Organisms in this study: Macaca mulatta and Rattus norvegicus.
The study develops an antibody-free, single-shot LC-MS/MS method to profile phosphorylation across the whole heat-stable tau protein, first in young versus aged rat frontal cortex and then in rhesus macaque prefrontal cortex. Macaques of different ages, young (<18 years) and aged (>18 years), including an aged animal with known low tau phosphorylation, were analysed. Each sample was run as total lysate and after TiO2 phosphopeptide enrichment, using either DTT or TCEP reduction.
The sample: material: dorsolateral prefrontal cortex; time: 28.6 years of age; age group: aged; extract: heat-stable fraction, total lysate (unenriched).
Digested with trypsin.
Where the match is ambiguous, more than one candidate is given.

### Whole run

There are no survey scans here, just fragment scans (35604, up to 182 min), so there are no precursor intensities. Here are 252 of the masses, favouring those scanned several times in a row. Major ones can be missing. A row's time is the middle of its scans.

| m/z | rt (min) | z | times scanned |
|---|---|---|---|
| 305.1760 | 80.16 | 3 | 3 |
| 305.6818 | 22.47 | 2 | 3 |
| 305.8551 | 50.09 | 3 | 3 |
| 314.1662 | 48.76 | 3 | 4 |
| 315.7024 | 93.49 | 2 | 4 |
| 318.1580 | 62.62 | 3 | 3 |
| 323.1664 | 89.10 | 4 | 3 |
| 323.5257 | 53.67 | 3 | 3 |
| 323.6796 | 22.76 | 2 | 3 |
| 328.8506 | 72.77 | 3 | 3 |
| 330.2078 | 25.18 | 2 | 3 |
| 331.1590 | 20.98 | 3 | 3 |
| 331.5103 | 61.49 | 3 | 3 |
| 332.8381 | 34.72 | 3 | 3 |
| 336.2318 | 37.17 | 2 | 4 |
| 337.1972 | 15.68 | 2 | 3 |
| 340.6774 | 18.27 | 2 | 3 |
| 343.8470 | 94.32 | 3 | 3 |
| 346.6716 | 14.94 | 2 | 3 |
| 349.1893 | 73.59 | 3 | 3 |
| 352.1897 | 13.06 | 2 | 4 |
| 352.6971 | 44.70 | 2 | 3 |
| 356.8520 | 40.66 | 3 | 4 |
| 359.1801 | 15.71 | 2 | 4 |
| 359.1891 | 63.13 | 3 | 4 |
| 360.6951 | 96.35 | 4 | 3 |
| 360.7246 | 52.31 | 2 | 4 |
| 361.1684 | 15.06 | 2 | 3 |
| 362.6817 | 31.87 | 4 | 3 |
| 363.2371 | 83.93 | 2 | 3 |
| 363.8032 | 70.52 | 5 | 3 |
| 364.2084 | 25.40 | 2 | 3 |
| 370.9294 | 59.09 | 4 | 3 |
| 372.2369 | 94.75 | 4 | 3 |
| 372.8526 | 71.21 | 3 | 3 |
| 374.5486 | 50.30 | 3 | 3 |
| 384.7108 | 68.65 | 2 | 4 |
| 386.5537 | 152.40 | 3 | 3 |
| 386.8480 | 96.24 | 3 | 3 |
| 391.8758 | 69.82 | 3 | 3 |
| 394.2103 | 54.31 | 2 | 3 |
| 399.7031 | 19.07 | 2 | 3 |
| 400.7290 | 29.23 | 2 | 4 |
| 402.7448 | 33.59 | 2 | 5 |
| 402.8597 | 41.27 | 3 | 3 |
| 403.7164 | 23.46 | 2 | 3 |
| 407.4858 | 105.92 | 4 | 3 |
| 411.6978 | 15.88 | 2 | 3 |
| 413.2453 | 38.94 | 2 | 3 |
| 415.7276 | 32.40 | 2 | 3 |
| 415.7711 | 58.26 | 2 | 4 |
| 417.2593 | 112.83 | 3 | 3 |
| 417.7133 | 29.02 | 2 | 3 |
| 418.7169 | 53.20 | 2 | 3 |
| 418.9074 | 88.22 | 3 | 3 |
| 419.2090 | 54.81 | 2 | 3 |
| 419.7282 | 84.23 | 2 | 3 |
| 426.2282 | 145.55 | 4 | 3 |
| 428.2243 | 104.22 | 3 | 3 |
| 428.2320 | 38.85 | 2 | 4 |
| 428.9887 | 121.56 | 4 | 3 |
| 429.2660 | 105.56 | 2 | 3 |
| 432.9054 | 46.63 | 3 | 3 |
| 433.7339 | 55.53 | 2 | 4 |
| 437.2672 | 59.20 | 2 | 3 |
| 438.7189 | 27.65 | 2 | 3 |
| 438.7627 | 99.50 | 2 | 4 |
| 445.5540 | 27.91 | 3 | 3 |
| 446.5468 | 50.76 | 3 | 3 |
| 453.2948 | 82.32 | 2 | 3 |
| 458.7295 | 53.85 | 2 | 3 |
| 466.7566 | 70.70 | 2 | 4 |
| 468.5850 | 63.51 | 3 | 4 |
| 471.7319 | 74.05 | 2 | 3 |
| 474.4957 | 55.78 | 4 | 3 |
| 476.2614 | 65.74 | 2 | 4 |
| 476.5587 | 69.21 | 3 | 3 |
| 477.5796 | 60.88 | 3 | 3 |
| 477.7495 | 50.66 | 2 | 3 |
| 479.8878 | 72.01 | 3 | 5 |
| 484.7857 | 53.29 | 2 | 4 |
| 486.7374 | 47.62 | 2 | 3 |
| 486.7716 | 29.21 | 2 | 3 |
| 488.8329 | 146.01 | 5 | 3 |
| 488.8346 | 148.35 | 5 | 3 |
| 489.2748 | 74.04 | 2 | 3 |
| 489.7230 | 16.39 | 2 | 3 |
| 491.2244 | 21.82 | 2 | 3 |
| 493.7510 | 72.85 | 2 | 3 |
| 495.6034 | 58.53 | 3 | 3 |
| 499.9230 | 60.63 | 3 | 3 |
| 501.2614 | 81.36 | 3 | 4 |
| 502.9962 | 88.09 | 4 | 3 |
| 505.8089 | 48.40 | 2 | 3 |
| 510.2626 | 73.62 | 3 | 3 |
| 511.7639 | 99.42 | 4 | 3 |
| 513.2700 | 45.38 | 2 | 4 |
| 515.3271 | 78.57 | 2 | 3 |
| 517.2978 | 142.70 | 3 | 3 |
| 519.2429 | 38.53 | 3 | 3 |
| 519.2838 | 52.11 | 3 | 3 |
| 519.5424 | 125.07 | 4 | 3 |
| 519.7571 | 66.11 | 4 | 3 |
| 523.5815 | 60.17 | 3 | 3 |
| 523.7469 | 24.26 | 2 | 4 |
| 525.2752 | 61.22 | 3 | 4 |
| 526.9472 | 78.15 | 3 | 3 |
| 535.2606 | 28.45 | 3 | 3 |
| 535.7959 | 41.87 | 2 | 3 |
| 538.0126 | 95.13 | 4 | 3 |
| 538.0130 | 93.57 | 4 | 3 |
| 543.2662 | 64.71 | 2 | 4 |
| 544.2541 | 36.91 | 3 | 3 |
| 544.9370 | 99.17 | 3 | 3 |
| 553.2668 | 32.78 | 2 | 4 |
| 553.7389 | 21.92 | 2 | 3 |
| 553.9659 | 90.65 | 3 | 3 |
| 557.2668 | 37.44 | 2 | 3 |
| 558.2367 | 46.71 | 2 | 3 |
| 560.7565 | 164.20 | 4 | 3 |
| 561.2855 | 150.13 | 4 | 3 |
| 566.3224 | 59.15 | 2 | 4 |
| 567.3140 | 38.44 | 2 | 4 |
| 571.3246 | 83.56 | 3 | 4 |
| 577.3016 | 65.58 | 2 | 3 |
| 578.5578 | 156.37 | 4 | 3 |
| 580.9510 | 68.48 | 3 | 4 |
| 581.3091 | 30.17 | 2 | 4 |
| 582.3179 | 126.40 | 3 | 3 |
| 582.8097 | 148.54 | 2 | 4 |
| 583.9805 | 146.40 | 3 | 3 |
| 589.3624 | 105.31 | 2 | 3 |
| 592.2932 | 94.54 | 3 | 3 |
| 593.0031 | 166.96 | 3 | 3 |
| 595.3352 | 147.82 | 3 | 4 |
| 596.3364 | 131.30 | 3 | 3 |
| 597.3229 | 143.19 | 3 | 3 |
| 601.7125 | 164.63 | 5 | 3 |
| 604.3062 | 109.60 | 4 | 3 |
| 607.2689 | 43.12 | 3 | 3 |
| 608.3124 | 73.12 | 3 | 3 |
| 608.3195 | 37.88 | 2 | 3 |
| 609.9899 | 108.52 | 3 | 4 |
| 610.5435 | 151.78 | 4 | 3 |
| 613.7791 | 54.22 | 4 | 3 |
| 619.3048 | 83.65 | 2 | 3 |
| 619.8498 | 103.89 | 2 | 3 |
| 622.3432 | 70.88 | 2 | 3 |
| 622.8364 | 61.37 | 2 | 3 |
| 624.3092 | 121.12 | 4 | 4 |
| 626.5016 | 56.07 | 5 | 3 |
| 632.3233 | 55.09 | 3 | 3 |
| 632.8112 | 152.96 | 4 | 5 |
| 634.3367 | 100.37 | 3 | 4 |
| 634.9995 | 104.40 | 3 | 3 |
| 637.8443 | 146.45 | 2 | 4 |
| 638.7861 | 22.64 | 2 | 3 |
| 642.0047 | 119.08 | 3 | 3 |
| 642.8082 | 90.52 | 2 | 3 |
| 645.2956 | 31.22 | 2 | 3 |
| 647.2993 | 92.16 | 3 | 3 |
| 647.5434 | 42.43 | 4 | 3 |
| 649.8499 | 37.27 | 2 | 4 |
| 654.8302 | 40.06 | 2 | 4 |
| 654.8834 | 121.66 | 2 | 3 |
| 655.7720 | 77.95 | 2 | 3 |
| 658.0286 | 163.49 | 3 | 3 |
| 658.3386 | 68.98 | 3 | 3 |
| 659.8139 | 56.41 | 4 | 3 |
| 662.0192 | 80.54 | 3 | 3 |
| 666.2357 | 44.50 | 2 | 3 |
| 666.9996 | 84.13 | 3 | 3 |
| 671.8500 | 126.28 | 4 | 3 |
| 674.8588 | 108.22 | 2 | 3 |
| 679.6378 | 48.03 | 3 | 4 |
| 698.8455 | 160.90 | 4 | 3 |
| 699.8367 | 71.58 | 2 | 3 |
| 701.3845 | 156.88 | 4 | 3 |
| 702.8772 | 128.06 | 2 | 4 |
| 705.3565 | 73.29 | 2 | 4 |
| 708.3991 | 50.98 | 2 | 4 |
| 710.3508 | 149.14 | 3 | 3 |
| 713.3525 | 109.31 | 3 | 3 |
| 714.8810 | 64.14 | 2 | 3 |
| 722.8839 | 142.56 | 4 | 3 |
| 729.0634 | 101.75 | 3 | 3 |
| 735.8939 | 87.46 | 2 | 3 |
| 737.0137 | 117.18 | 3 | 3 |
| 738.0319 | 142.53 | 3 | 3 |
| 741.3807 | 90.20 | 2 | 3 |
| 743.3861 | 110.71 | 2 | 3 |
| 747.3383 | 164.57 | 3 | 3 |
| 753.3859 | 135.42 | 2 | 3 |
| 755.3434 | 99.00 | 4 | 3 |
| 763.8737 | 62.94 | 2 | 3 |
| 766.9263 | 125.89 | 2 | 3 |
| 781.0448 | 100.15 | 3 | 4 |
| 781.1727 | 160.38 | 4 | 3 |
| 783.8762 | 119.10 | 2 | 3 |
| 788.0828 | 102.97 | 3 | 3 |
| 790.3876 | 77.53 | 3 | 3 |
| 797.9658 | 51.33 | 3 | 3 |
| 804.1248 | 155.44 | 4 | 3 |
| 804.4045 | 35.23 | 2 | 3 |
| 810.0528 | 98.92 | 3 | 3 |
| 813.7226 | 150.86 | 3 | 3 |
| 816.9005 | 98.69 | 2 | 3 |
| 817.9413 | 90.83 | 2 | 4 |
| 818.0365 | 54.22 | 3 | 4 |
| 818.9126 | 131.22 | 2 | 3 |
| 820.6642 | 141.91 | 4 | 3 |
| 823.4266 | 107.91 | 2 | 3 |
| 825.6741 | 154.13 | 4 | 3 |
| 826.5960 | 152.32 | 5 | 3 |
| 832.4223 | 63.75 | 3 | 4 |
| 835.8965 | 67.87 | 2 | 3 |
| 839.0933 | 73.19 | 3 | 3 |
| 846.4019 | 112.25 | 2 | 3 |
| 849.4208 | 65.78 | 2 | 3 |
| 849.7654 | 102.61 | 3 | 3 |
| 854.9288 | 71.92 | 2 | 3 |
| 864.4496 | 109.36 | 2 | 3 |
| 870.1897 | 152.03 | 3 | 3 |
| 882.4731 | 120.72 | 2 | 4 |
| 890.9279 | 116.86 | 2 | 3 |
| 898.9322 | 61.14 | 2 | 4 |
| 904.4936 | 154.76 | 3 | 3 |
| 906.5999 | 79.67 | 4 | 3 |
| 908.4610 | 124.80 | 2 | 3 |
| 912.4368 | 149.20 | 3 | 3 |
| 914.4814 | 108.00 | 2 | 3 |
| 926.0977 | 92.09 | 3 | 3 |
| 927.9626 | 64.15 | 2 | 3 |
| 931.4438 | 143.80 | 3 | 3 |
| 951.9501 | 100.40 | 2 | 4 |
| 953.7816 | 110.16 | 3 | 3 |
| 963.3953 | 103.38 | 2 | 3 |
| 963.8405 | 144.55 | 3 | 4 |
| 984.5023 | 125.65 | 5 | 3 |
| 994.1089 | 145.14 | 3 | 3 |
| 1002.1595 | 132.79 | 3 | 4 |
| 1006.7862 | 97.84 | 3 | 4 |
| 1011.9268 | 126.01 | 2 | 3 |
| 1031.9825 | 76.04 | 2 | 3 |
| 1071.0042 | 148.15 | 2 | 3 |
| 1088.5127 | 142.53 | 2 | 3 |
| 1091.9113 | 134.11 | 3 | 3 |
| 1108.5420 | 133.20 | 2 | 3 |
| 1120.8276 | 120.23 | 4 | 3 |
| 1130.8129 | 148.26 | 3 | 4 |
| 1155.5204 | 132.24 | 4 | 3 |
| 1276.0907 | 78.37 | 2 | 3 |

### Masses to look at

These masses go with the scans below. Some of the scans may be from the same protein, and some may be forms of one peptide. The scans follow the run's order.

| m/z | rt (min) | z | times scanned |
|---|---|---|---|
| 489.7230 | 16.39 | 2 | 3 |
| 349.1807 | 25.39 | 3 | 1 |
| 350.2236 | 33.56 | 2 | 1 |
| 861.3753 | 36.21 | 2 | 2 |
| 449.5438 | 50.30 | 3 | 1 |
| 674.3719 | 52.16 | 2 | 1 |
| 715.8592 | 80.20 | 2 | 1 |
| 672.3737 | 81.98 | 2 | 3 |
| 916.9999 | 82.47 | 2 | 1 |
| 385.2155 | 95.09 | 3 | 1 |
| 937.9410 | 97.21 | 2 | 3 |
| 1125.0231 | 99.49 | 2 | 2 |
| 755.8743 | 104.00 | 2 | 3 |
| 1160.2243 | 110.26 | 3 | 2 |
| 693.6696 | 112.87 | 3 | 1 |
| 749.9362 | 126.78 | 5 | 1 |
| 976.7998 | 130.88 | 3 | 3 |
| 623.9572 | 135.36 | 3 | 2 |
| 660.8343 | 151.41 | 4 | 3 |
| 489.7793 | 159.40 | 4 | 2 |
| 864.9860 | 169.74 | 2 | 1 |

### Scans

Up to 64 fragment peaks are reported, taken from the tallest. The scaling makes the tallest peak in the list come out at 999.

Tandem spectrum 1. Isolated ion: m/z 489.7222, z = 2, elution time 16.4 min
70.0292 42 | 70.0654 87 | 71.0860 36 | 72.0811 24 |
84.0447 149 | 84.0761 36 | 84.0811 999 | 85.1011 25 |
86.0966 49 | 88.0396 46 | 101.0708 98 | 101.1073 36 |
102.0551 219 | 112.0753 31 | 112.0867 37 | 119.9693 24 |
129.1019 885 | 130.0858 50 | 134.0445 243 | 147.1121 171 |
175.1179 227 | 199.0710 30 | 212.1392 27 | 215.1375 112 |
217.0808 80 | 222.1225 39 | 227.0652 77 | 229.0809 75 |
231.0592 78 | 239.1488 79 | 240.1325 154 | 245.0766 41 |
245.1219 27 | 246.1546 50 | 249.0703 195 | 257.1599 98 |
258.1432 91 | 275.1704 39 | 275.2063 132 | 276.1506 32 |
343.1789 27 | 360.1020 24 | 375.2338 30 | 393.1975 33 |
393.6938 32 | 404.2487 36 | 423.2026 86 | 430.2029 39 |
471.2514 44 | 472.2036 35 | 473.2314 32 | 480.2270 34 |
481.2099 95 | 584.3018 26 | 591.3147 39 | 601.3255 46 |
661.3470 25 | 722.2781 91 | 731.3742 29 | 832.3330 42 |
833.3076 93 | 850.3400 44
Labelled peaks: 134.04 = y1+ +D, 249.07 = y2+ +D, 722.28 = y6+, 850.34 = y7+ +Q, 257.16 = b2+ +KQ, 601.33 = b5+ +KTD, 423.20 = b7++ +ED, 231.06 = y2-H2O+, 360.10 = y3-H2O+, 832.33 = y7-H2O+, 833.31 = y7-NH3+, 239.15 = b2-H2O+, 240.13 = b2-NH3+, 584.30 = b5-NH3+, 101.11 = a1+, 481.21 = prec-NH3++, 473.23 = int QKTD, 84.04 = immonium E-H2O, 84.08 = immonium K-NH3, 88.04 = immonium D, 101.07 = immonium Q, 102.06 = immonium E
Interpretation: KQKTDEDD (strong, 85%)

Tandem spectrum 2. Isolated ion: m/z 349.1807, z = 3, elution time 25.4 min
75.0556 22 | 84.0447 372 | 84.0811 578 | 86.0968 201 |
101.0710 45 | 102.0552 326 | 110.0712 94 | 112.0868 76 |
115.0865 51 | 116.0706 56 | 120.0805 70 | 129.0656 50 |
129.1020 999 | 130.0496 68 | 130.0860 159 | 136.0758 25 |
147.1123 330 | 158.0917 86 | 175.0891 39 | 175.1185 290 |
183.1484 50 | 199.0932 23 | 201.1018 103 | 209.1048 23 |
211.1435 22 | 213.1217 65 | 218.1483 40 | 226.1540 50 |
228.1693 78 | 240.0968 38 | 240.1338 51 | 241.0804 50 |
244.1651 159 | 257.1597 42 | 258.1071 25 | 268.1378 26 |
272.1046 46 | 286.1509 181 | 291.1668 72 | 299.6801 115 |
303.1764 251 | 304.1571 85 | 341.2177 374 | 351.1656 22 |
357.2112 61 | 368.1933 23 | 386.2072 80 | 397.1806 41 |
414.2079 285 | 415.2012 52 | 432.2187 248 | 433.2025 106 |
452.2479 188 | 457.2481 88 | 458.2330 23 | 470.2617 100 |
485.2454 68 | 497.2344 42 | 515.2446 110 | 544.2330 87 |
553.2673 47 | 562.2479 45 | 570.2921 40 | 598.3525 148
Labelled peaks: 175.12 = y1+ +R, 303.18 = y2+ +Q, 432.22 = y3+ +E, 257.16 = b2+ +KQ, 515.24 = b4+ +EE, 158.09 = y1-NH3+, 286.15 = y2-NH3+, 414.21 = y3-H2O+, 240.13 = b2-NH3+, 120.08 = b2-H2O++, 368.19 = b3-H2O+, 497.23 = b4-H2O+, 84.04 = immonium E-H2O, 84.08 = immonium K-NH3, 101.07 = immonium Q, 102.06 = immonium E, 112.09 = immonium R-NH3
Interpretation: KQEEVEQR (very strong, 99%)

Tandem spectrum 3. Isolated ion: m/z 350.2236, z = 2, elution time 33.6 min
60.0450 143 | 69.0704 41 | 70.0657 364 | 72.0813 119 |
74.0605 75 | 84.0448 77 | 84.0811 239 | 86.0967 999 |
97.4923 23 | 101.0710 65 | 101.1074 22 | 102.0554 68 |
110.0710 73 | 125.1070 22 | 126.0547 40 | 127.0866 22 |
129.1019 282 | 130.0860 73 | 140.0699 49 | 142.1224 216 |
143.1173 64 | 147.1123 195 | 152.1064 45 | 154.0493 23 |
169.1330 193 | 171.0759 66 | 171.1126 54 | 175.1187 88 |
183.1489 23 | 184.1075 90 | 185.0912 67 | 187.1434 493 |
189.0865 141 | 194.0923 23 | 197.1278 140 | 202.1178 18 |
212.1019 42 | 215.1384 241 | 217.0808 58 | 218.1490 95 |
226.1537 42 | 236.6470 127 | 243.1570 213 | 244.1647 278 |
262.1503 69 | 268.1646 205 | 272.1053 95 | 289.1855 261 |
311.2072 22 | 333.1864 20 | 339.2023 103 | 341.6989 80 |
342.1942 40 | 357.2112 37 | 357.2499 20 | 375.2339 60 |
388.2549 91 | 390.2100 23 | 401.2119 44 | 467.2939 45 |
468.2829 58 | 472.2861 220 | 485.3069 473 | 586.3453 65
Labelled peaks: 147.11 = y1+ +K, 218.15 = y2+ +A, 289.19 = y3+ +A, 388.25 = y4+ +V, 485.31 = y5+ +P, 243.16 = y5++, 215.14 = b2+ +IT, 129.10 = y1-H2O+, 130.09 = y1-NH3+, 468.28 = y5-NH3+, 197.13 = b2-H2O+, 187.14 = a2+, 143.12 = int VA-CO, 171.11 = int VA, 268.16 = int PVA, 339.20 = int PVAA, 70.07 = immonium P, 72.08 = immonium V, 74.06 = immonium T, 84.08 = immonium K-NH3, 86.10 = immonium L/I, 101.11 = immonium K
Interpretation: ITPVAAK (very strong, 99%)

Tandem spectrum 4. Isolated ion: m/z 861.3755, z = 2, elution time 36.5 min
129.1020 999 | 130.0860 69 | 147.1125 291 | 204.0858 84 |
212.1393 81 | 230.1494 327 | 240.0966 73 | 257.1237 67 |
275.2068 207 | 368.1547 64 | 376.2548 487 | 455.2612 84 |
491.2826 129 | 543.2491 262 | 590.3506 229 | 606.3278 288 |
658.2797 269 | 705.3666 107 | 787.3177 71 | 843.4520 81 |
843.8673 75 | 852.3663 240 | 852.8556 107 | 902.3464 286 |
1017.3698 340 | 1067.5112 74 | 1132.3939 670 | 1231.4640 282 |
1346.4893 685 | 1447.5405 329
Labelled peaks: 147.11 = y1+ +K, 275.21 = y2+ +K, 376.25 = y3+ +T, 491.28 = y4+ +D, 590.35 = y5+ +V, 705.37 = y6+ +D, 543.25 = b5+, 658.28 = b6+ +D, 787.32 = b7+ +E, 902.35 = b8+ +D, 1017.37 = b9+ +D, 1132.39 = b10+ +D, 1231.46 = b11+ +V, 1346.49 = b12+ +D, 1447.54 = b13+ +T, 129.10 = y1-H2O+, 130.09 = y1-NH3+, 852.37 = prec-H2O++, 852.86 = prec-NH3++, 212.14 = int TK-H2O, 230.15 = int TK
Interpretation: RAAEDDEDDDVDTKK (very strong, 99%)

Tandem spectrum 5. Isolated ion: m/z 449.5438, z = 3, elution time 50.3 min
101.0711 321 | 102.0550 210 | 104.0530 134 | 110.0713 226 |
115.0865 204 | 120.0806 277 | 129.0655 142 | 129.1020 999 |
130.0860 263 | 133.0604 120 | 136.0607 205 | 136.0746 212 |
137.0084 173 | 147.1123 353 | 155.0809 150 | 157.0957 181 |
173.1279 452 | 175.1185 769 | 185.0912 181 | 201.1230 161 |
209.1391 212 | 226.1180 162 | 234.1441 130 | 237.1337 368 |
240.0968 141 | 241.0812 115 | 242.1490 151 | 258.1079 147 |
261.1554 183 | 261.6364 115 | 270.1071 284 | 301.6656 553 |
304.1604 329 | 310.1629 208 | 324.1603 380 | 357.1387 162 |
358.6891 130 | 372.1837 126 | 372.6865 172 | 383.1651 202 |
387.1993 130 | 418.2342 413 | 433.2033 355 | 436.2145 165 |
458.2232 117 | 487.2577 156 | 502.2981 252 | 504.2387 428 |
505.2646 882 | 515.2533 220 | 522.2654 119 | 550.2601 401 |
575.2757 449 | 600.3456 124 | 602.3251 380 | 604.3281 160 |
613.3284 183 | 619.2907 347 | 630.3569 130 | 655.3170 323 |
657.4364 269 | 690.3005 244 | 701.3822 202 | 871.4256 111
Labelled peaks: 175.12 = y1+ +R, 304.16 = y2+ +E, 433.20 = y3+ +E, 504.24 = y4+ +A, 575.28 = y5+ +A, 690.30 = y6+ +D, 201.12 = b2+ +SL, 458.22 = b4+ +QE, 173.13 = a2+, 101.07 = immonium Q, 102.06 = immonium E
Interpretation: SLQEQADAAEER (very strong, 99%)

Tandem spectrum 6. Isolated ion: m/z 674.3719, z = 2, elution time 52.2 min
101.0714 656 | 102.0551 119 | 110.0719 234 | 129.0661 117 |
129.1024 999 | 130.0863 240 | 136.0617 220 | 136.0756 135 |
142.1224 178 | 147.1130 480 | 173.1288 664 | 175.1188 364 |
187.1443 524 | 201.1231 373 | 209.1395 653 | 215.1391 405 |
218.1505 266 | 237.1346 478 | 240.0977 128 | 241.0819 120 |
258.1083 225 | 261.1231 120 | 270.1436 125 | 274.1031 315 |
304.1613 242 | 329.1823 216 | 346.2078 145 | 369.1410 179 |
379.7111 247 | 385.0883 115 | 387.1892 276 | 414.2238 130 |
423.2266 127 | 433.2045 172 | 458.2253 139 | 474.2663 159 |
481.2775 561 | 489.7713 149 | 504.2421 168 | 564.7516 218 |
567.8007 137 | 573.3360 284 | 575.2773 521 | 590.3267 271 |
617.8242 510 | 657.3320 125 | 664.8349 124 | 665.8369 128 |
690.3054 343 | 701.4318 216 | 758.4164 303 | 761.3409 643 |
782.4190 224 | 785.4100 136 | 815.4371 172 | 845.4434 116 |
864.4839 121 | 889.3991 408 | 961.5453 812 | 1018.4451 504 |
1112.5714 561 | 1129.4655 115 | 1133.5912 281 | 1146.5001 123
Labelled peaks: 147.11 = y1+ +K, 218.15 = y2+ +A, 346.21 = y3+ +Q, 474.27 = y4+ +Q, 573.34 = y5+ +V, 701.43 = y6+ +K, 864.48 = y7+ +Y, 961.55 = y8+ +P, 481.28 = y8++, 1133.59 = y10+ +GD, 617.82 = y11++ +T, 215.14 = b2+ +IT, 387.19 = b4+ +GD, 129.10 = y1-H2O+, 130.09 = y1-NH3+, 201.12 = y2-NH3+, 329.18 = y3-NH3+, 1112.57 = b10-H2O+, 187.14 = a2+, 274.10 = int TGD, 504.24 = int DPYK, 101.07 = immonium Q, 136.08 = immonium Y
Interpretation: ITGDPYKVQQAK (strong, 90%)

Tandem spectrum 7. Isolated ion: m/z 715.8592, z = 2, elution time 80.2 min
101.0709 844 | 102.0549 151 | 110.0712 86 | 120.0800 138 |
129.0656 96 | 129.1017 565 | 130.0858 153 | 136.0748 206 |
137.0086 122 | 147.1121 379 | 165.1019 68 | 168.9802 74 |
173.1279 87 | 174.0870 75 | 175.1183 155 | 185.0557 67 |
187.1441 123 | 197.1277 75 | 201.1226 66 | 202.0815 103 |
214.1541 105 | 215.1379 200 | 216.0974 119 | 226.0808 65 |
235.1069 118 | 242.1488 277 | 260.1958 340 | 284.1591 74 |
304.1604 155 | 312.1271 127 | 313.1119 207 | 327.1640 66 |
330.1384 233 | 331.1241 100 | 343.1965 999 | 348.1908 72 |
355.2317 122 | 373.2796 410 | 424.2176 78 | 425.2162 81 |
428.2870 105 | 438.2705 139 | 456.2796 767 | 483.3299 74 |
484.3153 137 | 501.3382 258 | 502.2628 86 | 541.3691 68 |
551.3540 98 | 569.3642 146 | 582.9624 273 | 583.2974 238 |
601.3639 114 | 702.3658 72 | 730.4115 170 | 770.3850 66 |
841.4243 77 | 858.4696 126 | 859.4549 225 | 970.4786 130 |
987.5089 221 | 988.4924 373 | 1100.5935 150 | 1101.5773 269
Labelled peaks: 147.11 = y1+ +K, 260.20 = y2+ +L, 373.28 = y3+ +L, 601.36 = y5+ +NN, 730.41 = y6+ +E, 859.45 = y7+ +Q(deam), 988.49 = y8+ +E, 1101.58 = y9+ +L, 202.08 = b2+ +NS, 330.14 = b3+ +Q, 129.10 = y1-H2O+, 130.09 = y1-NH3+, 970.48 = y8-H2O+, 185.06 = b2-NH3+, 312.13 = b3-H2O+, 313.11 = b3-NH3+, 425.22 = b4-H2O+, 174.09 = a2+, 101.07 = immonium Q, 102.05 = immonium E
Interpretation: NSQLEQ(deam)ENNLLK (strong, 95%)

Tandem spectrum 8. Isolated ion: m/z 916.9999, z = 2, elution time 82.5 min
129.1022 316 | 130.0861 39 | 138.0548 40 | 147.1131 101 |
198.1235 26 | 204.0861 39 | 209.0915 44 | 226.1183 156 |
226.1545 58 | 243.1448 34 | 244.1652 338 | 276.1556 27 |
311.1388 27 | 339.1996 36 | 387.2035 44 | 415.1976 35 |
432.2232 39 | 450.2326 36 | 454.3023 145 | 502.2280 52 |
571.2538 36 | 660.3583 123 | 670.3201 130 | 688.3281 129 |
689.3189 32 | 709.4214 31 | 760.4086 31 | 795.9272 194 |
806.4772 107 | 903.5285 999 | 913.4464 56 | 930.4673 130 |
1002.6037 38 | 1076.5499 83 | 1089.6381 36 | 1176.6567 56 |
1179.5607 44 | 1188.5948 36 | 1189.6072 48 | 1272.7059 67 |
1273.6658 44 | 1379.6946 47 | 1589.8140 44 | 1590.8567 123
Labelled peaks: 147.11 = y1+ +K, 244.17 = y2+ +P, 454.30 = y4+ +PL, 709.42 = y7+ +PSA, 806.48 = y8+ +P, 903.53 = y9+ +P, 1002.60 = y10+ +V, 1089.64 = y11+ +S, 1176.66 = y12+ +S, 1590.86 = y16+, 795.93 = y16++, 243.14 = b2+ +NK, 930.47 = b9+, 1379.69 = b14+, 1589.81 = b16+ +PL, 129.10 = y1-H2O+, 130.09 = y1-NH3+, 226.15 = y2-H2O+, 226.12 = b2-NH3+, 913.45 = b9-NH3+, 415.20 = int PGPY, 450.23 = int PPPSA, 502.23 = int PGPYS
Interpretation: NKPGPYSSVPPPSAPLPK (very strong, 99%)

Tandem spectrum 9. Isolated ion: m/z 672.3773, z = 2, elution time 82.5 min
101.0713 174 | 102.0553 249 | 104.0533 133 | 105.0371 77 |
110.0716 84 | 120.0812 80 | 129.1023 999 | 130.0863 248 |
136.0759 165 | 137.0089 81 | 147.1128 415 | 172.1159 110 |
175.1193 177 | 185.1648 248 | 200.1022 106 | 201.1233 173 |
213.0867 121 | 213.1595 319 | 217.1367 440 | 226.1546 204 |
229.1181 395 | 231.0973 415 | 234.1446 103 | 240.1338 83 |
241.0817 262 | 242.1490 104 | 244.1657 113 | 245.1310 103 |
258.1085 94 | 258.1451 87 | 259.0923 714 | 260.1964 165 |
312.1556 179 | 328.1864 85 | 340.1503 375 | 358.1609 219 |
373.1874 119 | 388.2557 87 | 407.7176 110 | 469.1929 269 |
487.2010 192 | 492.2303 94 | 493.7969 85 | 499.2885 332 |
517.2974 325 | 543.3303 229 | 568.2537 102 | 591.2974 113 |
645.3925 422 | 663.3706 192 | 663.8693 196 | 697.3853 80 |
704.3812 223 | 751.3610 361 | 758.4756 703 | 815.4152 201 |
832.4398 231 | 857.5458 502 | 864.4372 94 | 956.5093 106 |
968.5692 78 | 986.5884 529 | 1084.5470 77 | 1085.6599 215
Labelled peaks: 147.11 = y1+ +K, 260.20 = y2+ +I, 388.26 = y3+ +Q, 517.30 = y4+ +E, 645.39 = y5+ +K, 758.48 = y6+ +L, 857.55 = y7+ +V, 986.59 = y8+ +E, 493.80 = y8++, 1085.66 = y9+ +V, 543.33 = y9++, 259.09 = b2+ +EE, 358.16 = b3+ +V, 487.20 = b4+ +E, 1084.55 = b9+, 129.10 = y1-H2O+, 130.09 = y1-NH3+, 499.29 = y4-H2O+, 968.57 = y8-H2O+, 241.08 = b2-H2O+, 340.15 = b3-H2O+, 469.19 = b4-H2O+, 102.06 = a1+, 231.10 = a2+, 663.37 = prec-H2O++, 185.16 = int VL-CO, 201.12 = int EV-CO, 213.16 = int VL, 229.12 = int EV, 240.13 = int KE-H2O, 242.15 = int QI, 258.11 = int EQ, 258.15 = int KE, 328.19 = int VEV, 101.07 = immonium Q, 663.87 = prec-H2O++ isotope
Interpretation: EEVEVLKEQIK (very strong, 99%)

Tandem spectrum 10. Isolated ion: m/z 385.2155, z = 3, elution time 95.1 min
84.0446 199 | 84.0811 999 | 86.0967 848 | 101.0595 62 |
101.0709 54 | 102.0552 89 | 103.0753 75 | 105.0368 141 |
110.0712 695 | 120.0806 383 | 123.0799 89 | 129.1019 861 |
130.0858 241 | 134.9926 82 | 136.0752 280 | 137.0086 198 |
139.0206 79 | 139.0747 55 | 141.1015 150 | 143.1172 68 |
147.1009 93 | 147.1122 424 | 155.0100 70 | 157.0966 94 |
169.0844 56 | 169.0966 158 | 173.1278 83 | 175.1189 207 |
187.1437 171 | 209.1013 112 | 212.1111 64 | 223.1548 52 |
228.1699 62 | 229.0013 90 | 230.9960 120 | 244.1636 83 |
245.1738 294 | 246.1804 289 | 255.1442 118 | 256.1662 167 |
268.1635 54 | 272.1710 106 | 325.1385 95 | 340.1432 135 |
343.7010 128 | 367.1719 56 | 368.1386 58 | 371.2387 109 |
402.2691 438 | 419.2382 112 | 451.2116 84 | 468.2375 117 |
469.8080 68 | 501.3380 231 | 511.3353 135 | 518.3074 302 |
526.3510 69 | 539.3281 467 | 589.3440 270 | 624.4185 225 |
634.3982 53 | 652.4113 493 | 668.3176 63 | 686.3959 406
Labelled peaks: 175.12 = y1+ +R, 272.17 = y2+ +P, 419.24 = y3+ +F, 518.31 = y4+ +V, 589.34 = y5+ +A, 686.40 = y6+ +P, 343.70 = y6++, 468.24 = b4+, 255.14 = y2-NH3+, 451.21 = b4-NH3+, 268.16 = int PAV, 340.14 = int MAH, 84.08 = immonium K-NH3, 110.07 = immonium H, 120.08 = immonium F
Interpretation: KMAHPAVFPR (very strong, 99%)

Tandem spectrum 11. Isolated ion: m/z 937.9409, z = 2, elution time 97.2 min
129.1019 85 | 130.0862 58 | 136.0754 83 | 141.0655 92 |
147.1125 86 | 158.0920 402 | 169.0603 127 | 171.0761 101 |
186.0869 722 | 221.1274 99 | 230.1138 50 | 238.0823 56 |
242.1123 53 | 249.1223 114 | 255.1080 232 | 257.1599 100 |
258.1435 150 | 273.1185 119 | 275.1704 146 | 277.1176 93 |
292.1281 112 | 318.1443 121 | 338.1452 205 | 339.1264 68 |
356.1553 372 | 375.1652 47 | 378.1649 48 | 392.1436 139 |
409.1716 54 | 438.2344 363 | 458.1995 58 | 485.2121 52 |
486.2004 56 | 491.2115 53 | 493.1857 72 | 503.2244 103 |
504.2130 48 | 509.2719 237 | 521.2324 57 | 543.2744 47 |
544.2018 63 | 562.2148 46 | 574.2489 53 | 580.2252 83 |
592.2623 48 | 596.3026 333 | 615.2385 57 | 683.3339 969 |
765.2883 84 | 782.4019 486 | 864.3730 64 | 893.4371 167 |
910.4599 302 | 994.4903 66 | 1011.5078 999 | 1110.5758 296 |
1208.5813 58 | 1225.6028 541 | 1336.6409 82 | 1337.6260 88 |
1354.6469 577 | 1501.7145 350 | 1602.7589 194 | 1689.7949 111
Labelled peaks: 147.11 = y1+ +K, 275.17 = y2+ +Q, 438.23 = y3+ +Y, 509.27 = y4+ +A, 596.30 = y5+ +S, 683.33 = y6+ +S, 782.40 = y7+ +V, 910.46 = y8+ +Q, 1011.51 = y9+ +T, 1110.58 = y10+ +V, 1225.60 = y11+ +D, 1354.65 = y12+ +E, 1501.71 = y13+ +F, 1602.76 = y14+ +T, 1689.79 = y15+ +S, 186.09 = b2+ +NA, 273.12 = b3+ +S, 521.23 = b5+ +TF, 864.37 = b8+ +EDV, 129.10 = y1-H2O+, 130.09 = y1-NH3+, 257.16 = y2-H2O+, 258.14 = y2-NH3+, 893.44 = y8-NH3+, 994.49 = y9-NH3+, 1208.58 = y11-NH3+, 1336.64 = y12-H2O+, 1337.63 = y12-NH3+, 169.06 = b2-NH3+, 255.11 = b3-H2O+, 356.16 = b4-H2O+, 503.22 = b5-H2O+, 504.21 = b5-NH3+, 158.09 = a2+, 221.13 = int TF-CO, 230.11 = int TQ, 249.12 = int TF, 277.12 = int FE, 292.13 = int YQ, 378.16 = int TFE, 392.14 = int FED, 409.17 = int SSAY, 491.21 = int FEDV, 136.08 = immonium Y
Interpretation: NASTFEDVTQVSSAYQK (very strong, 99%)

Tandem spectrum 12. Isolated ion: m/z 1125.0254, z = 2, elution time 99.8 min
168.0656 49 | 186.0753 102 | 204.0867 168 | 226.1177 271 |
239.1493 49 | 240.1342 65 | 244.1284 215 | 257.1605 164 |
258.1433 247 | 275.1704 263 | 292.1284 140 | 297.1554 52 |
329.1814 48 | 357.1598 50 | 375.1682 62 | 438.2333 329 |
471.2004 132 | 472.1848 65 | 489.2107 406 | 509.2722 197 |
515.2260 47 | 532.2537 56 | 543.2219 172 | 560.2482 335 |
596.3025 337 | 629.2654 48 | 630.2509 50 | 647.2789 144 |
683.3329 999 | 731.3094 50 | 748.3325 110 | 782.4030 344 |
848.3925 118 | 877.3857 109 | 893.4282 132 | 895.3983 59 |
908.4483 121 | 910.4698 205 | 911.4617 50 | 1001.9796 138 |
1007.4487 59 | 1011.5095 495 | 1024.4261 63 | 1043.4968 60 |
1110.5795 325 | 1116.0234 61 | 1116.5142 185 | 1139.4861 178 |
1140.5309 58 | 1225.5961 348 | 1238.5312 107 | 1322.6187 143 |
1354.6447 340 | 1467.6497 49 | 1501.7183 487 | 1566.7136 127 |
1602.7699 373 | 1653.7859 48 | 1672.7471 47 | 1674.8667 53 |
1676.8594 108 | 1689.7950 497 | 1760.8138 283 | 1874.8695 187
Compared with scan 11, the neutral mass is about 374.17 Da heavier. Shared peaks include scan 11's y8+, y9+, y10+, y11+, y12+, y13+, y14+ and y15+. Shifted by that mass: scan 11's b2+ to 560.25 (b5+ here), b3+ to 647.28 (b6+ here), b5+ to 895.40 (b8+ here), b8+ to 1238.53 (b11+ here).
Labelled peaks: 275.17 = y2+ +QK, 438.23 = y3+ +Y, 509.27 = y4+ +A, 596.30 = y5+ +S, 683.33 = y6+ +S, 782.40 = y7+ +V, 910.47 = y8+ +Q, 1011.51 = y9+ +T, 1110.58 = y10+ +V, 1225.60 = y11+ +D, 1354.64 = y12+ +E, 1501.72 = y13+ +F, 1602.77 = y14+ +T, 1689.80 = y15+ +S, 1760.81 = y16+ +A, 1874.87 = y17+ +N, 1001.98 = y18++ +K, 375.17 = b3+ +MDK, 489.21 = b4+ +N, 560.25 = b5+ +A, 647.28 = b6+ +S, 748.33 = b7+ +T, 895.40 = b8+ +F, 1024.43 = b9+ +E, 1238.53 = b11+ +DV, 1467.65 = b13+ +TQ, 1566.71 = b14+ +V, 257.16 = y2-H2O+, 258.14 = y2-NH3+, 893.43 = y8-NH3+, 1672.75 = y15-NH3+, 357.16 = b3-H2O+, 471.20 = b4-H2O+, 472.18 = b4-NH3+, 543.22 = b5-NH3+, 629.27 = b6-H2O+, 630.25 = b6-NH3+, 731.31 = b7-NH3+, 877.39 = b8-H2O+, 532.25 = a5+, 1116.02 = prec-H2O++, 1116.51 = prec-NH3++, 244.13 = int DK, 292.13 = int YQ, 329.18 = int VTQ
Interpretation: MDKNASTFEDVTQVSSAYQK (very strong, 99%)

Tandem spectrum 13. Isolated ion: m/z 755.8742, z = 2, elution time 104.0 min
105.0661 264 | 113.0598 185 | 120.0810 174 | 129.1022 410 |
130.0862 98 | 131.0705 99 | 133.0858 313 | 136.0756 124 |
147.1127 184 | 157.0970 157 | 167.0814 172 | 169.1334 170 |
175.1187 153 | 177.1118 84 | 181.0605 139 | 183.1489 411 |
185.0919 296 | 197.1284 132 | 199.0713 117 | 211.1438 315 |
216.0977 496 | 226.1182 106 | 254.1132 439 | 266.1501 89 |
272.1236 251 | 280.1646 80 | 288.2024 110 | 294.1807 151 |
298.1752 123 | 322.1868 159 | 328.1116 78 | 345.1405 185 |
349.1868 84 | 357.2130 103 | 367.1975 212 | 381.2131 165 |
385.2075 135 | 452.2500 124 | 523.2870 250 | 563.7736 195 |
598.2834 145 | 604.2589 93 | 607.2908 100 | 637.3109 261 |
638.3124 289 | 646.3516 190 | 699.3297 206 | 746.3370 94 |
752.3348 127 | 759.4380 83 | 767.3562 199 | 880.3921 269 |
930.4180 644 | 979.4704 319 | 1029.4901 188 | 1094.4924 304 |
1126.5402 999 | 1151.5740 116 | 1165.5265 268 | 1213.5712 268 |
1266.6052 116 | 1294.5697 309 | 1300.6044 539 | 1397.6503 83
Labelled peaks: 147.11 = y1+ +K, 294.18 = y2+ +F, 381.21 = y3+ +S, 452.25 = y4+ +A, 523.29 = y5+ +A, 638.31 = y6+ +D, 767.36 = y7+ +E, 930.42 = y8+ +Y, 1029.49 = y9+ +V, 1126.54 = y10+ +P, 563.77 = y10++, 1213.57 = y11+ +S, 607.29 = y11++, 1300.60 = y12+ +S, 1397.65 = y13+ +P, 699.33 = y13++, 211.14 = b2+ +LP, 298.18 = b3+ +S, 385.21 = b4+ +S, 129.10 = y1-H2O+, 130.09 = y1-NH3+, 598.28 = y11-H2O++, 280.16 = b3-H2O+, 367.20 = b4-H2O+, 183.15 = a2+, 357.21 = a4+, 157.10 = int PS-CO, 167.08 = int PS-H2O, 169.13 = int PV-CO, 185.09 = int PS, 197.13 = int PV, 254.11 = int PSS-H2O, 272.12 = int PSS, 604.26 = int PVYED, 120.08 = immonium F, 136.08 = immonium Y
Interpretation: LPSSPVYEDAASFK (very strong, 99%)
Another precursor seems to contribute: SQEADVQDWEFR [z=2] - 175.12 = y1+, 216.10 = b2+, 322.19 = y2+, 345.14 = b3+, 637.31 = y4+, 752.33 = y5+, 880.39 = y6+, 1094.49 = y8+, 1165.53 = y9+, 1294.57 = y10+

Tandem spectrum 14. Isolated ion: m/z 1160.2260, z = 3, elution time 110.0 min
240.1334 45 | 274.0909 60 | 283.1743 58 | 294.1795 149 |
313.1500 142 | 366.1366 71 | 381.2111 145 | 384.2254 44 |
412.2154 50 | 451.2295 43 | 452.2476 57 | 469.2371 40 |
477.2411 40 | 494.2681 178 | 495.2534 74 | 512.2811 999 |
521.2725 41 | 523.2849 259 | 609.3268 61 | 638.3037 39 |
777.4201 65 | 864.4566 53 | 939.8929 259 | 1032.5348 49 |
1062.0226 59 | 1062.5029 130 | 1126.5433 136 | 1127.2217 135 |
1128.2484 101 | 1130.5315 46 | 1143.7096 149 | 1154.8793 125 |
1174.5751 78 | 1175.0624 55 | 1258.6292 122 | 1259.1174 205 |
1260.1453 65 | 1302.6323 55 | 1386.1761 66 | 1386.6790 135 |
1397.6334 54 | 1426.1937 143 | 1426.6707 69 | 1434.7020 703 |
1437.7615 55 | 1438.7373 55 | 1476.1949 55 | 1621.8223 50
Labelled peaks: 294.18 = y2+ +FK, 381.21 = y3+ +S, 452.25 = y4+ +A, 523.28 = y5+ +A, 638.30 = y6+ +D, 1126.54 = y10+, 1397.63 = y13+ +PSS, 1062.02 = y19++, 1174.58 = y21++ +PQ, 1258.63 = y23++ +PA, 1386.18 = y26++ +PAS, 1434.70 = y27++ +P, 1130.53 = b11+, 1426.19 = y27-NH3++, 283.17 = b3-H2O+, 412.22 = b4-NH3+, 512.28 = b5-H3PO4+, 609.33 = b6-H3PO4+, 777.42 = b8-H3PO4+, 864.46 = b9-H3PO4+, 1032.53 = b11-H3PO4+, 1127.22 = prec-H3PO4+++, 521.27 = int PPASPA, 1386.68 = y26++ isotope
Interpretation: AKTQT(ph)PPASPAPQPTEERLPSSPVYEDAASFK isolated at M+1 (weak, 55%) / AKT(ph)QTPPASPAPQPTEERLPSSPVYEDAASFK isolated at M+1 (very weak, 35%)

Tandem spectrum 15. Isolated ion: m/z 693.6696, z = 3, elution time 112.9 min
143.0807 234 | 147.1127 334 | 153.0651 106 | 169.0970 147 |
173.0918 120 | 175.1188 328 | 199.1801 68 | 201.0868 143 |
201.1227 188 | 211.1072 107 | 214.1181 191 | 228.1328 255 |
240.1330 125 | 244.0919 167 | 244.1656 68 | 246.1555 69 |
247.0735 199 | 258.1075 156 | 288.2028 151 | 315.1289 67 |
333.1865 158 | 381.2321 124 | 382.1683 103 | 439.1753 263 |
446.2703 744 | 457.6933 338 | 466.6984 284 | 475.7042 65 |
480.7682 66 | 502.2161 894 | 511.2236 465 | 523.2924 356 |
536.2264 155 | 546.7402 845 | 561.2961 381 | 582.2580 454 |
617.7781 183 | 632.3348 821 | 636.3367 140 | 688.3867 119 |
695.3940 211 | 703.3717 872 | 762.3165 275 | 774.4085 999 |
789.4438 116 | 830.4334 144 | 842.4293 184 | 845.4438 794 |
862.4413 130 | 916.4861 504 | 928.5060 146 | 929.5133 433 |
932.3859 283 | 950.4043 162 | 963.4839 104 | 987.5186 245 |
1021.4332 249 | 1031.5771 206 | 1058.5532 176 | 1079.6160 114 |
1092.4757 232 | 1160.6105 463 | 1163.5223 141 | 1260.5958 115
Labelled peaks: 175.12 = y1+ +R, 246.16 = y2+ +A, 333.19 = y3+ +S, 446.27 = y4+ +I, 561.30 = y5+ +D, 632.33 = y6+ +A, 703.37 = y7+ +A, 774.41 = y8+ +A, 845.44 = y9+ +A, 916.49 = y10+ +A, 987.52 = y11+ +A, 1058.55 = y12+ +A, 439.18 = b3+ +(ac)-MHQ, 536.23 = b4+ +P, 762.32 = b6+ +PE, 950.40 = b8+ +ST, 475.70 = b8++, 1021.43 = b9+ +A, 511.22 = b9++, 1092.48 = b10+ +A, 546.74 = b10++, 1163.52 = b11+ +A, 582.26 = b11++, 617.78 = b12++ +A, 932.39 = b8-H2O+, 466.70 = b8-H2O++, 502.22 = b9-H2O++, 143.08 = int AA, 173.09 = int TA, 201.12 = int IS, 214.12 = int AAA, 258.11 = int AAD
Interpretation: (ac)-MHQPPESTAAAAAAAADISAR (very strong, 99%)

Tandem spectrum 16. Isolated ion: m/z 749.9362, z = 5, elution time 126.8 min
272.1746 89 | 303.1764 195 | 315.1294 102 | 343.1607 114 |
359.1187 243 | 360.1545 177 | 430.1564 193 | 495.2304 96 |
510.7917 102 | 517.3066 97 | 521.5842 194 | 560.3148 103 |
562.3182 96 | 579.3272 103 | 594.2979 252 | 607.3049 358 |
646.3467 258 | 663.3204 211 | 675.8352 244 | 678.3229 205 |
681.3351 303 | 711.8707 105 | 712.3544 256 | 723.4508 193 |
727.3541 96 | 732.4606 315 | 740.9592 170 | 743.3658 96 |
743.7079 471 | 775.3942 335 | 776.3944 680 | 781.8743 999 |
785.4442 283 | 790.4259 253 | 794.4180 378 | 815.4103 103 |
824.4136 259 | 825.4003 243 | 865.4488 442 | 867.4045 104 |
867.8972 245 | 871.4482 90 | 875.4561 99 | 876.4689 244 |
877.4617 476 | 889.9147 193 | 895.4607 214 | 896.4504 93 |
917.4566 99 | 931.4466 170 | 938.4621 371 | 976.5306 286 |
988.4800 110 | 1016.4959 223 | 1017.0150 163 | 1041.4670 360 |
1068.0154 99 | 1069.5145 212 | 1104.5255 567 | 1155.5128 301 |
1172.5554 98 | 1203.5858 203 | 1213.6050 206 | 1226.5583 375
Labelled peaks: 303.18 = y2+ +QR, 560.31 = y4+ +KE, 776.39 = y6+ +SE, 875.46 = y7+ +V, 1104.53 = y9+ +ND, 1203.59 = y10+ +V, 675.84 = y11++ +F, 781.87 = y13++ +PD, 521.58 = y13+++, 889.91 = y15++ +TD, 495.23 = b6+, 594.30 = b7+ +V, 681.34 = b8+ +S, 794.42 = b9+ +I, 865.45 = b10+ +A, 663.32 = b8-H2O+, 315.13 = int AQD, 359.12 = int QDD, 360.15 = int PDF, 430.16 = int AQDD
Interpretation: ASAGHAVSIAQDDAGADDWETDPDFVNDVSEKEQR (strong, 90%)

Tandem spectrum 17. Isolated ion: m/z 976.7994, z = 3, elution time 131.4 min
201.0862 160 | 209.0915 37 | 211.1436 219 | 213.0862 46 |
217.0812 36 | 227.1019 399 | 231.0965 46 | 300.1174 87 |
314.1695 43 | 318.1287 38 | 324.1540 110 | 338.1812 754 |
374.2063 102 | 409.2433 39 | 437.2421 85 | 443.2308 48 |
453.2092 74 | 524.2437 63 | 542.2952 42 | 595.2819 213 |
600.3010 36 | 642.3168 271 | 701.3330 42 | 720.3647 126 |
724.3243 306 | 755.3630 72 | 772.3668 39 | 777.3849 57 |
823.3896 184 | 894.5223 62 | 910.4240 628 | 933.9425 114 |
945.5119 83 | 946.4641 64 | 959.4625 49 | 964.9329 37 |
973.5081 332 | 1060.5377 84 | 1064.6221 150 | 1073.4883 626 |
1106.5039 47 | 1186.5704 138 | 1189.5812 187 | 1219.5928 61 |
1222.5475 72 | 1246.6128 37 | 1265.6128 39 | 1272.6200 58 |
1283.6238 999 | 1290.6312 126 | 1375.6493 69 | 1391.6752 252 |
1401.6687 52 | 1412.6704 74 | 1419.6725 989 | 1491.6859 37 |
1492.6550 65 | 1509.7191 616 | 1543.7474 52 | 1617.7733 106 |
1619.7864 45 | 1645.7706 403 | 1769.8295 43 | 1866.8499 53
Labelled peaks: 338.18 = y2+ +YR, 453.21 = y3+ +D, 524.24 = y4+ +A, 595.28 = y5+ +A, 724.32 = y6+ +E, 823.39 = y7+ +V, 910.42 = y8+ +S, 1073.49 = y9+ +Y, 1186.57 = y10+ +L, 1283.62 = y11+ +P, 642.32 = y11++, 1412.67 = y12+ +E, 1509.72 = y13+ +P, 755.36 = y13++, 201.09 = b2+ +AE, 314.17 = b3+ +L, 720.36 = b6+ +SYR, 777.38 = b7+ +G, 973.51 = b9+ +PV, 1060.54 = b10+ +S, 1189.58 = b11+ +E, 1290.63 = b12+ +T, 1419.67 = b13+ +E, 1645.77 = b15+ +PE, 1265.61 = y11-H2O+, 1272.62 = b12-H2O+, 1401.67 = b13-H2O+, 701.33 = b13-H2O++, 945.51 = a9+, 1391.68 = a13+, 1617.77 = a15+, 209.09 = int EP-H2O, 211.14 = int PL, 213.09 = int ET-H2O, 217.08 = int SE, 227.10 = int EP, 231.10 = int ET, 300.12 = int SET-H2O, 318.13 = int SET, 324.15 = int PEP, 374.21 = int PLY, 600.30 = int PEPLY
Interpretation: AELSYRGPVSETEPEPLYSVEAADYR (very strong, 99%)

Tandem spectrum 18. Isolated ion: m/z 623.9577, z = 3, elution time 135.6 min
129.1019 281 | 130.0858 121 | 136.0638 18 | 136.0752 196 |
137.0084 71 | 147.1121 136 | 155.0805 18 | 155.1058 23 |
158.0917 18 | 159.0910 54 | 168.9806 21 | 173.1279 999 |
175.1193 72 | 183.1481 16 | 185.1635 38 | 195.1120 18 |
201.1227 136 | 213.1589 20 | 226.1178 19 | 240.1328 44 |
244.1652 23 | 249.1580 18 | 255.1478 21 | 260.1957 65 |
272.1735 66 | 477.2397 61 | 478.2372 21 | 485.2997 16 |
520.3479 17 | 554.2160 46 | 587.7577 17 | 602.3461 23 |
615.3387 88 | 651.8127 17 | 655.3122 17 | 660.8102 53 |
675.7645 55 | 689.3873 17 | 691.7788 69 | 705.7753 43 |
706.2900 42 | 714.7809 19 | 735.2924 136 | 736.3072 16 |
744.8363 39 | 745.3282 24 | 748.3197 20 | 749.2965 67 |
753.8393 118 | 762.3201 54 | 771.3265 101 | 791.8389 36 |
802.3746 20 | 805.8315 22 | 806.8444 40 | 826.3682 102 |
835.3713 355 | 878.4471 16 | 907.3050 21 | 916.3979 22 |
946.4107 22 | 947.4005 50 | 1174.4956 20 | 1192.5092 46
Labelled peaks: 147.11 = y1+ +K, 260.20 = y2+ +L, 520.35 = y4+ +FI, 802.37 = y6+ +DS(ph), 916.40 = y7+ +N, 1192.51 = y9+ +FE, 660.81 = y10++ +K, 753.84 = y12++ +GE, 835.37 = y13++ +Y, 201.12 = b2+ +SI, 675.76 = b11++, 749.30 = b12++ +F, 805.83 = b13++ +I, 129.10 = y1-H2O+, 130.09 = y1-NH3+, 1174.50 = y9-H2O+, 587.76 = y9-H2O++, 651.81 = y10-H2O++, 744.84 = y12-H2O++, 745.33 = y12-NH3++, 826.37 = y13-H2O++, 173.13 = a2+, 136.08 = immonium Y
Interpretation: SIYGEKFENDS(ph)FILK (very strong, 99%)

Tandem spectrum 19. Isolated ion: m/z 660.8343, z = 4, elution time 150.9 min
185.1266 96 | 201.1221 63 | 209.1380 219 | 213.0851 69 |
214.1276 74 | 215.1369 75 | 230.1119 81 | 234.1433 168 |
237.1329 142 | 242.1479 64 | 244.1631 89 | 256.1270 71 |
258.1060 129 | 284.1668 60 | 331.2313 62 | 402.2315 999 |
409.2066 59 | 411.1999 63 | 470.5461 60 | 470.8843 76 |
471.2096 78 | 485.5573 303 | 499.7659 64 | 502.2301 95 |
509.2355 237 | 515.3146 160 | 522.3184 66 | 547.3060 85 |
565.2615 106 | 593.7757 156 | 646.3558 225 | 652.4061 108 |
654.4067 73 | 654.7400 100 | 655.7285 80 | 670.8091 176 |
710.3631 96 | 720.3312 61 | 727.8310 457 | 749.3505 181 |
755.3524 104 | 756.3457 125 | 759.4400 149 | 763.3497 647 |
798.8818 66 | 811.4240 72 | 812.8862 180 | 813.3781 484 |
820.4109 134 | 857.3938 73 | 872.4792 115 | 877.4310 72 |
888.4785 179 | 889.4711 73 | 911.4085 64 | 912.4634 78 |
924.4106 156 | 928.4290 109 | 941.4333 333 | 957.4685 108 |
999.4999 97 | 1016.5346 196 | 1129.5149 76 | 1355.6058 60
Labelled peaks: 234.14 = y2+ +SK, 402.23 = y4+ +PA, 515.31 = y5+ +I, 646.36 = y6+ +M, 759.44 = y7+ +I, 888.48 = y8+ +E, 1016.53 = y9+ +Q, 214.13 = b2+ +GR, 820.41 = b8+, 957.47 = b9+ +H, 1129.51 = b11+ +GD, 565.26 = b11++, 593.78 = b12++ +G, 670.81 = b14++ +PG, 727.83 = b15++ +N, 485.56 = b15+++, 763.35 = b16++ +A, 509.24 = b16+++, 812.89 = b17++ +V, 941.43 = b19++ +QE, 999.50 = y9-NH3+, 499.77 = y9-H2O++, 230.11 = int QE-CO, 256.13 = int PAS, 258.11 = int QE, 502.23 = int QEIM
Interpretation: GRPAPGFHHGDGPGNAVQEIMIPASK (very strong, 99%)

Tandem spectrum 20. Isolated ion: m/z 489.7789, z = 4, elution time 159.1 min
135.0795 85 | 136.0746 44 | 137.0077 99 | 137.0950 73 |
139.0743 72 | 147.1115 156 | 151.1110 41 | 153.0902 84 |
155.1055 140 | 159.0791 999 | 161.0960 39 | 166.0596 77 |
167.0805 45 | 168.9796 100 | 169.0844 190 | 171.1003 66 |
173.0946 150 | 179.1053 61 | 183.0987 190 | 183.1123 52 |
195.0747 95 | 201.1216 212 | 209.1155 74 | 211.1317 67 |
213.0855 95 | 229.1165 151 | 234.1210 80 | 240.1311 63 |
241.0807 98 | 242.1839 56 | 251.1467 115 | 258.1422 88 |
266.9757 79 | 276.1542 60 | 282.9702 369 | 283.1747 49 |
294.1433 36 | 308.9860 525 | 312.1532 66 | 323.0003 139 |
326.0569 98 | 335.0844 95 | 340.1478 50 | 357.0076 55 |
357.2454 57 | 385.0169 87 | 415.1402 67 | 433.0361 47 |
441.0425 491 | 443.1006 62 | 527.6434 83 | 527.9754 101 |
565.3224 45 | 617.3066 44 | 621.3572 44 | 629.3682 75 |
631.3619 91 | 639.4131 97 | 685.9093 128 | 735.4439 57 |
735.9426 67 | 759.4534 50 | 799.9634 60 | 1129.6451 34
Relative to scan 9, the neutral mass is about 612.35 Da heavier. The peaks in common include that scan's y1+. Moved by the same mass, divided by the ion's charge: scan 9's y4+ to 1129.65 (y9+ here), y8++ to 799.96 (y13++ here).
Labelled peaks: 147.11 = y1+ +K, 276.15 = y2+ +E, 631.36 = y5+ +ELI, 759.45 = y6+ +K, 1129.65 = y9+ +EQI, 565.32 = y9++, 629.37 = y10++ +K, 685.91 = y11++ +L, 735.44 = y12++ +V, 799.96 = y13++ +E, 258.14 = y2-H2O+, 241.08 = b2-H2O+, 340.15 = b3-H2O+, 735.94 = y12++ isotope
Interpretation: EEVEVLKEQIKELIEK (strong, 90%)

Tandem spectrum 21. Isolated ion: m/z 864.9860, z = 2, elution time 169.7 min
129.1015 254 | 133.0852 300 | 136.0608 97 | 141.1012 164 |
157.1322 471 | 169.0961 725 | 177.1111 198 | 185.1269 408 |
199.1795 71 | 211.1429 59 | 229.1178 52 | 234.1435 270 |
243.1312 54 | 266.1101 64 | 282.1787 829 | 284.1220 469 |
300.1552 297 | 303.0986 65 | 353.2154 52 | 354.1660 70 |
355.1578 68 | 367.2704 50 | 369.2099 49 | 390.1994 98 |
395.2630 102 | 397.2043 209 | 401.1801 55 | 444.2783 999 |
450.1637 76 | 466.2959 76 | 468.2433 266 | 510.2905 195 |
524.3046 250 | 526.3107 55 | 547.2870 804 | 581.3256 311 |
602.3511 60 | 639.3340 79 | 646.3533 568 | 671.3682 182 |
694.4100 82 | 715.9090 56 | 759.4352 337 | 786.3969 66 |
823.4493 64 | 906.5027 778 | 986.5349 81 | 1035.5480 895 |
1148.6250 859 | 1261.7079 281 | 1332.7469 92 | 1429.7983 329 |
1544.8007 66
Labelled peaks: 234.14 = y2+ +SK, 444.28 = y4+ +PL, 547.29 = y5+ +C, 646.35 = y6+ +V, 759.44 = y7+ +L, 906.50 = y8+ +F, 1035.55 = y9+ +E, 1148.63 = y10+ +L, 1261.71 = y11+ +L, 1332.75 = y12+ +A, 1429.80 = y13+ +P, 185.13 = b2+ +AL, 300.16 = b3+ +D, 397.20 = b4+ +P, 468.24 = b5+ +A, 581.33 = b6+ +L, 694.41 = b7+ +L, 823.45 = b8+ +E, 129.10 = y1-H2O+, 157.13 = a2+, 369.21 = a4+, 141.10 = int PA-CO, 169.10 = int PA, 211.14 = int PL, 229.12 = int LD, 243.13 = int LE, 282.18 = int PAL, 284.12 = int DPA, 390.20 = int LEF, 395.26 = int PALL, 401.18 = int CPLS, 524.30 = int PALLE, 671.37 = int PALLEF
Interpretation: ALDPALLEFLVCPLSK (very strong, 99%)

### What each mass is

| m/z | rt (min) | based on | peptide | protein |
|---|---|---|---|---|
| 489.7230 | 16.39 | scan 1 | KQKTDEDD | PTMA |
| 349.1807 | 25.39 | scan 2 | KQEEVEQR | Protein preY, mitochondrial (A0A8J8XDQ7) |
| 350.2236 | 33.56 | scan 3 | ITPVAAK | NOLC1 |
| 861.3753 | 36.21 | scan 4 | RAAEDDEDDDVDTKK | PTMA |
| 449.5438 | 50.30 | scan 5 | SLQEQADAAEER | TPM1 |
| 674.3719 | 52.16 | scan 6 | ITGDPYKVQQAK | FUBP1 |
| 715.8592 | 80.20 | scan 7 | NSQLEQ(deam)ENNLLK | TSC22D1 |
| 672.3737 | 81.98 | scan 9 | EEVEVLKEQIK | TSC22D1 |
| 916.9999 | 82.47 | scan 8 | NKPGPYSSVPPPSAPLPK | NOLC1 |
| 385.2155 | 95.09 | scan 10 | KMAHPAVFPR | TSC22D1 |
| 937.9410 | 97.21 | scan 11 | NASTFEDVTQVSSAYQK | CTTN |
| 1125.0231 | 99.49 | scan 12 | MDKNASTFEDVTQVSSAYQK | CTTN |
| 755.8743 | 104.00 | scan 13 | LPSSPVYEDAASFK | CTTN |
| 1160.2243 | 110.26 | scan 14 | AKTQT(ph)PPASPAPQPTEERLPSSPVYEDAASFK isolated at M+1 (site uncertain) | CTTN |
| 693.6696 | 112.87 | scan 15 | (ac)-MHQPPESTAAAAAAAADISAR | TSC22D1 |
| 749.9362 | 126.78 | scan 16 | ASAGHAVSIAQDDAGADDWETDPDFVNDVSEKEQR | CTTN |
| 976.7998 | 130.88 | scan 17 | AELSYRGPVSETEPEPLYSVEAADYR | CTTN |
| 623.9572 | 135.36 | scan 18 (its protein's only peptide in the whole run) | SIYGEKFENDS(ph)FILK | Ppial4g (rests on one peptide) |
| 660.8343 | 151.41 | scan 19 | GRPAPGFHHGDGPGNAVQEIMIPASK | FUBP1 |
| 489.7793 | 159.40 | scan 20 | EEVEVLKEQIKELIEK | TSC22D1 |
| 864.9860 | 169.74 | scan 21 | ALDPALLEFLVCPLSK | Protein preY, mitochondrial (A0A8J8XDQ7) |

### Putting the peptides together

- Scans 1 and 4: 2 peptides of Prothymosin alpha (PTMA, F7GZS2). These scans cover residues 90-111 of its 111 residues.
- Scans 2 and 21: 2 peptides of Protein preY, mitochondrial (EGK_15914, A0A8J8XDQ7). These scans cover residues 49-64 and 107-114 of its 114 residues.
- Scans 3 and 8: 2 peptides of Nucleolar and coiled-body phosphoprotein 1 (NOLC1, H9G1U0). These scans cover residues 190-196 and 286-303 of its 704 residues.
- Scans 6 and 19: 2 peptides of Far upstream element-binding protein 1 (FUBP1, F7HB82). These scans cover residues 159-184 and 225-236 of its 632 residues.
- Scans 7, 9, 10, 15 and 20: 5 peptides of TSC22 domain family protein 1 (TSC22D1, A0A1D5RDM4). These scans cover residues 1-31 and 994-1021 of its 1066 residues.
- Scans 11, 12, 13, 14, 16 and 17: 6 peptides of Src substrate cortactin (CTTN, A0A1D5RDP4). These scans cover residues 4-38, 333-352 and 413-470 of its 566 residues.